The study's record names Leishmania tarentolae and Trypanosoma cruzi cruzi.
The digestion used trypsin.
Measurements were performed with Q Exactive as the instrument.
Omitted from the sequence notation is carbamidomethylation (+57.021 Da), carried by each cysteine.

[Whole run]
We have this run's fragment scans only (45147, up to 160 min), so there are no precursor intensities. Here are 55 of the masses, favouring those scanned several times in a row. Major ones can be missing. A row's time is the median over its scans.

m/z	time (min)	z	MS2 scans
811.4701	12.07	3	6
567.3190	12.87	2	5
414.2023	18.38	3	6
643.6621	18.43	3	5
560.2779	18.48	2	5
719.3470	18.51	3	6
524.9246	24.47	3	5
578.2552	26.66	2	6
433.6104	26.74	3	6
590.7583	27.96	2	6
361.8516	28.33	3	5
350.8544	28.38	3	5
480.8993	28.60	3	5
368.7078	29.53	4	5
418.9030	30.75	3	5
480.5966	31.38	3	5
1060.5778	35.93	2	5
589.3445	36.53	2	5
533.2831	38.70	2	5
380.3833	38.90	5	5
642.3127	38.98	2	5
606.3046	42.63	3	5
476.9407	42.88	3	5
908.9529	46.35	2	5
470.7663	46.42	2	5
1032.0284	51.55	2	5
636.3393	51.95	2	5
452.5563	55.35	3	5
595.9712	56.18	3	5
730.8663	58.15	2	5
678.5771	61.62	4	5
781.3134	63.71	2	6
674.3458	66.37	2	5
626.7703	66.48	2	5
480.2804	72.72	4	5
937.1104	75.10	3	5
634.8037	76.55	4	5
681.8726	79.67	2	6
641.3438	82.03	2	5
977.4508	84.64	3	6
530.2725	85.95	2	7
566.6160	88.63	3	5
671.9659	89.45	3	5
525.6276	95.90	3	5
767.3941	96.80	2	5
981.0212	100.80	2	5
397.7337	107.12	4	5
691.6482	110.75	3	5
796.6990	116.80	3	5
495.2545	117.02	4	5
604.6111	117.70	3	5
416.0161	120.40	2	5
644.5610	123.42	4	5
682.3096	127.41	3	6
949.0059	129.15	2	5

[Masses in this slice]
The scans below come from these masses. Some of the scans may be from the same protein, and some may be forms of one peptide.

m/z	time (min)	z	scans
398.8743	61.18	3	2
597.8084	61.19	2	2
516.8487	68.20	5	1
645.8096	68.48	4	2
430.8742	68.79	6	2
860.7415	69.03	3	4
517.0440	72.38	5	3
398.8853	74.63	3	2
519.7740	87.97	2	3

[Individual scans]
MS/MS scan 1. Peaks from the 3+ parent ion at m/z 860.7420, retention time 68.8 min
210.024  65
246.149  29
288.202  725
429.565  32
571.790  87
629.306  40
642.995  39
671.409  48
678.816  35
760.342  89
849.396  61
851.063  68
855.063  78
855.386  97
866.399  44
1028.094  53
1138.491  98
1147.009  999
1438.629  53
Ion assignments: 288.202: y(2) +IR; 849.396: y(7); 571.790: y(9)++ +HR; 1438.629: b(12); 866.399: b(14)++ +HR; 1147.009: b(19)++; 1138.491: b(19)-NH3++; 855.063: precursor-NH3+++
Match: MKENATRYPMSEHRPGEYDIR (60%)
Protein: Ribosomal protein L9 domain-containing protein (ECC02_000778, A0A7J6YHQ6, Trypanosoma cruzi), if the peptide is right

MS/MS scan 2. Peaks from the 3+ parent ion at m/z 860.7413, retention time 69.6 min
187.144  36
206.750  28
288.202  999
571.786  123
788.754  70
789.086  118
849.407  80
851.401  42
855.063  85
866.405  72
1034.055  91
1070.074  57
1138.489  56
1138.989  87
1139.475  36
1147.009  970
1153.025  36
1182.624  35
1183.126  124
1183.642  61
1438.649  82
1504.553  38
Ion assignments: 288.202: y(2) +IR; 849.407: y(7); 571.786: y(9)++ +HR; 1438.649: b(12); 866.405: b(14)++ +HR; 1147.009: b(19)++; 1138.489: b(19)-NH3++; 855.063: precursor-NH3+++; 1138.989: b(19)-NH3++ M+1
Match: MKENATRYPMSEHRPGEYDIR (60%)
Protein: Ribosomal protein L9 domain-containing protein (ECC02_000778, A0A7J6YHQ6, Trypanosoma cruzi), if the peptide is right

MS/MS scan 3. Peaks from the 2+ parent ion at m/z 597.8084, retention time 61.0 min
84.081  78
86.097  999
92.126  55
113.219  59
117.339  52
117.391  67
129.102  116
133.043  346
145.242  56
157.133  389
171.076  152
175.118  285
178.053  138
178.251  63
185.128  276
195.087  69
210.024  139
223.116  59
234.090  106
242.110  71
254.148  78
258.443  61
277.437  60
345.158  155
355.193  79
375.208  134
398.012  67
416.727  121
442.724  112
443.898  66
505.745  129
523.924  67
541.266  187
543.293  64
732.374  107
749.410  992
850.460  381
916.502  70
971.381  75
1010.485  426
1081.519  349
Ion assignments: 175.118: y(1) +R; 749.410: y(5); 375.208: y(5)++; 850.460: y(6) +T; 1010.485: y(7) +C; 505.745: y(7)++; 1081.519: y(8) +A; 541.266: y(8)++; 185.128: b(2) +IA; 345.158: b(3) +C; 732.374: y(5)-NH3; 416.727: y(6)-H2O++; 157.133: a(2); 84.081: K-NH3 immonium; 86.097: L/I immonium; 133.043: C(cam) immonium
Match: IACTPYWKR (99%)
Protein: Ribosomal protein L9 domain-containing protein (ECC02_000778, A0A7J6YHQ6, Trypanosoma cruzi)

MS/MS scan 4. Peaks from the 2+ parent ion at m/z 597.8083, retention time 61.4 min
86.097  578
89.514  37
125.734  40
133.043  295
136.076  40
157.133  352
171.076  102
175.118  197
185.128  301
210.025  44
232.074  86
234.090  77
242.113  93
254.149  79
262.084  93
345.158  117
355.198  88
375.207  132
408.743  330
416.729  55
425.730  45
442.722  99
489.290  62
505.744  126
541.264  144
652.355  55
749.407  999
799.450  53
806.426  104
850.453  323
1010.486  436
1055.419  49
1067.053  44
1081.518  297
Same precursor as scan 3 and at about the same time. Recurring here: scan 3's y(1), y(5), y(5)++, y(6), y(7), y(7)++, y(8) and y(8)++.
Ion assignments: 175.118: y(1) +R; 489.290: y(3) +WK; 652.355: y(4) +Y; 749.407: y(5) +P; 375.207: y(5)++; 850.453: y(6) +T; 425.730: y(6)++; 1010.486: y(7) +C; 505.744: y(7)++; 1081.518: y(8) +A; 541.264: y(8)++; 185.128: b(2) +IA; 345.158: b(3) +C; 416.729: y(6)-H2O++; 157.133: a(2); 232.074: int(AC); 234.090: int(CT-CO); 262.084: int(CT); 86.097: L/I immonium; 133.043: C(cam) immonium; 136.076: Y immonium
Match: IACTPYWKR (99%)
Protein: Ribosomal protein L9 domain-containing protein (ECC02_000778, A0A7J6YHQ6, Trypanosoma cruzi)

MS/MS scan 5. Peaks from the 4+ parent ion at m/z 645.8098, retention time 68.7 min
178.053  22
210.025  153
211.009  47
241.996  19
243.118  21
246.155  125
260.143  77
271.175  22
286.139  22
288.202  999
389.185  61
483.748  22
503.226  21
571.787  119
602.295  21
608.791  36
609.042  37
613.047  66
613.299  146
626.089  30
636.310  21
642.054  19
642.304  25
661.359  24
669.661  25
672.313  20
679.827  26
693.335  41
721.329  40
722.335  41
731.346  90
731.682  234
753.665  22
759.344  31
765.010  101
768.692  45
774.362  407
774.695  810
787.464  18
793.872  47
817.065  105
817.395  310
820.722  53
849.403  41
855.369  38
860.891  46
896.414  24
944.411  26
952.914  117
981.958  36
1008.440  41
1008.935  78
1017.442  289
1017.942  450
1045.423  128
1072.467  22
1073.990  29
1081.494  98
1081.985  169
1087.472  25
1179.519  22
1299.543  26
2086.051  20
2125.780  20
Ion assignments: 288.202: y(2) +IR; 849.403: y(7); 571.787: y(9)++ +HR; 636.310: y(10)++ +E; 679.827: y(11)++ +S; 793.872: y(13)++ +PM; 669.661: y(16)+++ +TRY; 693.335: y(17)+++ +A; 731.346: y(18)+++ +N; 774.362: y(19)+++ +E; 817.065: y(20)+++ +K; 613.047: y(20)++++; 260.143: b(2) +MK; 389.185: b(3) +E; 503.226: b(4) +N; 672.313: b(17)+++; 765.010: b(19)+++ +YD; 271.175: y(2)-NH3; 243.118: b(2)-NH3; 613.299: y(20)++++ M+1; 774.695: y(19)+++ M+1
Match: MKENATRYPMSEHRPGEYDIR (99%)
Protein: Ribosomal protein L9 domain-containing protein (ECC02_000778, A0A7J6YHQ6, Trypanosoma cruzi)

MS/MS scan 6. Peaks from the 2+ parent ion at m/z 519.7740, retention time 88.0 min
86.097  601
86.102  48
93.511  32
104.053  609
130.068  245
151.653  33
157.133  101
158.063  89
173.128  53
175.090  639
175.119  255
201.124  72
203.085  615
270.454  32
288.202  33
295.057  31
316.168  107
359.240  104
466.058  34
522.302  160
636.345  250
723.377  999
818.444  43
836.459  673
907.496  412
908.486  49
Ion assignments: 175.119: y(1) +R; 288.202: y(2) +L; 359.240: y(3) +A; 522.302: y(4) +Y; 636.345: y(5) +N; 723.377: y(6) +S; 836.459: y(7) +L; 907.496: y(8) +A; 203.085: b(2) +MA; 316.168: b(3) +L; 818.444: y(7)-H2O; 175.090: a(2); 173.128: int(LS-CO); 201.124: int(LS); 86.097: L/I immonium; 104.053: M immonium
Match: MALSNYALR (99%)
Protein: Ribosomal protein L9 domain-containing protein (ECC02_000778, A0A7J6YHQ6, Trypanosoma cruzi)

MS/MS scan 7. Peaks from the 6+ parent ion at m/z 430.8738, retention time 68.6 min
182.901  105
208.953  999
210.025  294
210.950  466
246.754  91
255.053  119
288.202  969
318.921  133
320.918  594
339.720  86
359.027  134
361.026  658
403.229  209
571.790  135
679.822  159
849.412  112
Same neutral mass as scan 5, at another charge and at about the same time. The peaks in common include scan 5's y(2), y(7), y(9)++ and y(11)++.
Ion assignments: 288.202: y(2) +IR; 403.229: y(3) +D; 849.412: y(7); 571.790: y(9)++ +HR; 679.822: y(11)++ +SE
Match: MKENATRYPMSEHRPGEYDIR (90%)
Protein: Ribosomal protein L9 domain-containing protein (ECC02_000778, A0A7J6YHQ6, Trypanosoma cruzi)

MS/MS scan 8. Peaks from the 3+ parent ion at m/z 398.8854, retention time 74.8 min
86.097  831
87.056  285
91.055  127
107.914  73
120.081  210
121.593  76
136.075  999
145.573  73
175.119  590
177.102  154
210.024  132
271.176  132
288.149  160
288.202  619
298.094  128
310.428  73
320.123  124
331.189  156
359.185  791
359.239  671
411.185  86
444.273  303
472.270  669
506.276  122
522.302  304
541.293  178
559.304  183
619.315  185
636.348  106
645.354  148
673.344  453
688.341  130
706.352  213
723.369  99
Relative to scan 6, this peptide measures about 156.10 Da heavier. The peaks in common include scan 6's y(1), y(2), y(3), y(4), y(5) and y(6). Moved by the same mass: that scan's b(2) to 359.185 (b(3) here), b(3) to 472.270 (b(4) here).
Ion assignments: 175.119: y(1) +R; 288.202: y(2) +L; 359.239: y(3) +A; 522.302: y(4) +Y; 636.348: y(5) +N; 723.369: y(6) +S; 288.149: b(2) +RM; 359.185: b(3) +A; 472.270: b(4) +L; 559.304: b(5) +S; 673.344: b(6) +N; 271.176: y(2)-NH3; 619.315: y(5)-NH3; 706.352: y(6)-NH3; 541.293: b(5)-H2O; 331.189: a(3); 444.273: a(4); 645.354: a(6); 86.097: L/I immonium; 87.056: N immonium; 136.075: Y immonium
Match: RMALSNYALR (99%)
Protein: Ribosomal protein L9 domain-containing protein (ECC02_000778, A0A7J6YHQ6, Trypanosoma cruzi)

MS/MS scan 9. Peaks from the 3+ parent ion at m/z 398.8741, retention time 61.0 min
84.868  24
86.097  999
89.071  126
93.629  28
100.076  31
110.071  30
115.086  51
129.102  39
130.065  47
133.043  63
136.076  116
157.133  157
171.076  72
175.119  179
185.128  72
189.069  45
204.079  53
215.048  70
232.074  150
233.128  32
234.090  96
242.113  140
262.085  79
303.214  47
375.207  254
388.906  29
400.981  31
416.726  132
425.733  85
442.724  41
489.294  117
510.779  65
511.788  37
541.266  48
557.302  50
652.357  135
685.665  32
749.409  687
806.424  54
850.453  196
Same neutral mass as scan 4, at another charge and at about the same time. Shared peaks include scan 4's y(1), y(3), y(4), y(5), y(5)++, y(6), y(6)++ and y(8)++.
Ion assignments: 175.119: y(1) +R; 303.214: y(2) +K; 489.294: y(3) +W; 652.357: y(4) +Y; 749.409: y(5) +P; 375.207: y(5)++; 850.453: y(6) +T; 425.733: y(6)++; 541.266: y(8)++ +AC; 185.128: b(2) +IA; 416.726: y(6)-H2O++; 157.133: a(2); 204.079: int(AC-CO); 232.074: int(AC); 234.090: int(CT-CO); 262.085: int(CT); 86.097: L/I immonium; 133.043: C(cam) immonium; 136.076: Y immonium
Match: IACTPYWKR (99%)
Protein: Ribosomal protein L9 domain-containing protein (ECC02_000778, A0A7J6YHQ6, Trypanosoma cruzi)

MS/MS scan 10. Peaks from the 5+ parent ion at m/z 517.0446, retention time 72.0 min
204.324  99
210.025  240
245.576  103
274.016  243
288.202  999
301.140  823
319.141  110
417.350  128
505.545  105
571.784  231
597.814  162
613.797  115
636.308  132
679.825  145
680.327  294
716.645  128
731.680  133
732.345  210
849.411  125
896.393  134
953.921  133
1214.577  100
Against scan 5, this peptide measures about 0.98 Da heavier. Recurring here: scan 5's y(2), y(7), y(9)++, y(10)++ and y(11)++. Moved by the same mass, divided by the ion's charge: scan 5's y(18)+++ to 731.680.
Ion assignments: 288.202: y(2) +IR; 849.411: y(7); 571.784: y(9)++ +HR; 636.308: y(10)++ +E; 679.825: y(11)++ +S; 731.680: y(18)+++
Match: MKEN(+0.98)ATRYPMSEHRPGEYDIR (85%)
Protein: Ribosomal protein L9 domain-containing protein (ECC02_000778, A0A7J6YHQ6, Trypanosoma cruzi)

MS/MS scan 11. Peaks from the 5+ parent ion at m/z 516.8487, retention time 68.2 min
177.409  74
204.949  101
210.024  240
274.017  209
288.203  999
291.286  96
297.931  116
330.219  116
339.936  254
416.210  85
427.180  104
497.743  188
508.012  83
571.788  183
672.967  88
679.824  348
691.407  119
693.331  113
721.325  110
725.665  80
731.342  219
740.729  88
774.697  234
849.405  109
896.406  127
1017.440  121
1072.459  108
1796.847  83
Same neutral mass as scan 5, in a different charge state and at about the same time. Recurring here: scan 5's y(2), y(7), y(9)++, y(11)++, y(17)+++ and y(18)+++.
Ion assignments: 288.203: y(2) +IR; 849.405: y(7); 571.788: y(9)++ +HR; 679.824: y(11)++ +SE; 693.331: y(17)+++; 731.342: y(18)+++ +N; 416.210: b(7)++; 497.743: b(8)++ +Y
Match: MKENATRYPMSEHRPGEYDIR (90%)
Protein: Ribosomal protein L9 domain-containing protein (ECC02_000778, A0A7J6YHQ6, Trypanosoma cruzi)

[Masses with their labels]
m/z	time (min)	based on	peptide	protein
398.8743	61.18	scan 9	IACTPYWKR	Ribosomal protein L9 domain-containing protein (A0A7J6YHQ6)
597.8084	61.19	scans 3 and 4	IACTPYWKR	Ribosomal protein L9 domain-containing protein (A0A7J6YHQ6)
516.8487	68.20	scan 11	MKENATRYPMSEHRPGEYDIR	Ribosomal protein L9 domain-containing protein (A0A7J6YHQ6)
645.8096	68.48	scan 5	MKENATRYPMSEHRPGEYDIR	Ribosomal protein L9 domain-containing protein (A0A7J6YHQ6)
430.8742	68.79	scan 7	MKENATRYPMSEHRPGEYDIR	Ribosomal protein L9 domain-containing protein (A0A7J6YHQ6)
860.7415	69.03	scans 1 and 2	MKENATRYPMSEHRPGEYDIR (uncertain)	Ribosomal protein L9 domain-containing protein (A0A7J6YHQ6), if the peptide is right
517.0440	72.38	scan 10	MKEN(+0.98)ATRYPMSEHRPGEYDIR	Ribosomal protein L9 domain-containing protein (A0A7J6YHQ6)
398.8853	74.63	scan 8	RMALSNYALR	Ribosomal protein L9 domain-containing protein (A0A7J6YHQ6)
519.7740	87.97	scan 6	MALSNYALR	Ribosomal protein L9 domain-containing protein (A0A7J6YHQ6)

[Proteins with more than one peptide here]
- Scans 3, 4, 5, 6, 7, 8, 9, 10 and 11: 4 peptides of Ribosomal protein L9 domain-containing protein (ECC02_000778, A0A7J6YHQ6, Trypanosoma cruzi). These scans cover residues 163-201 of its 380 residues. Scans 1 and 2 may belong here too.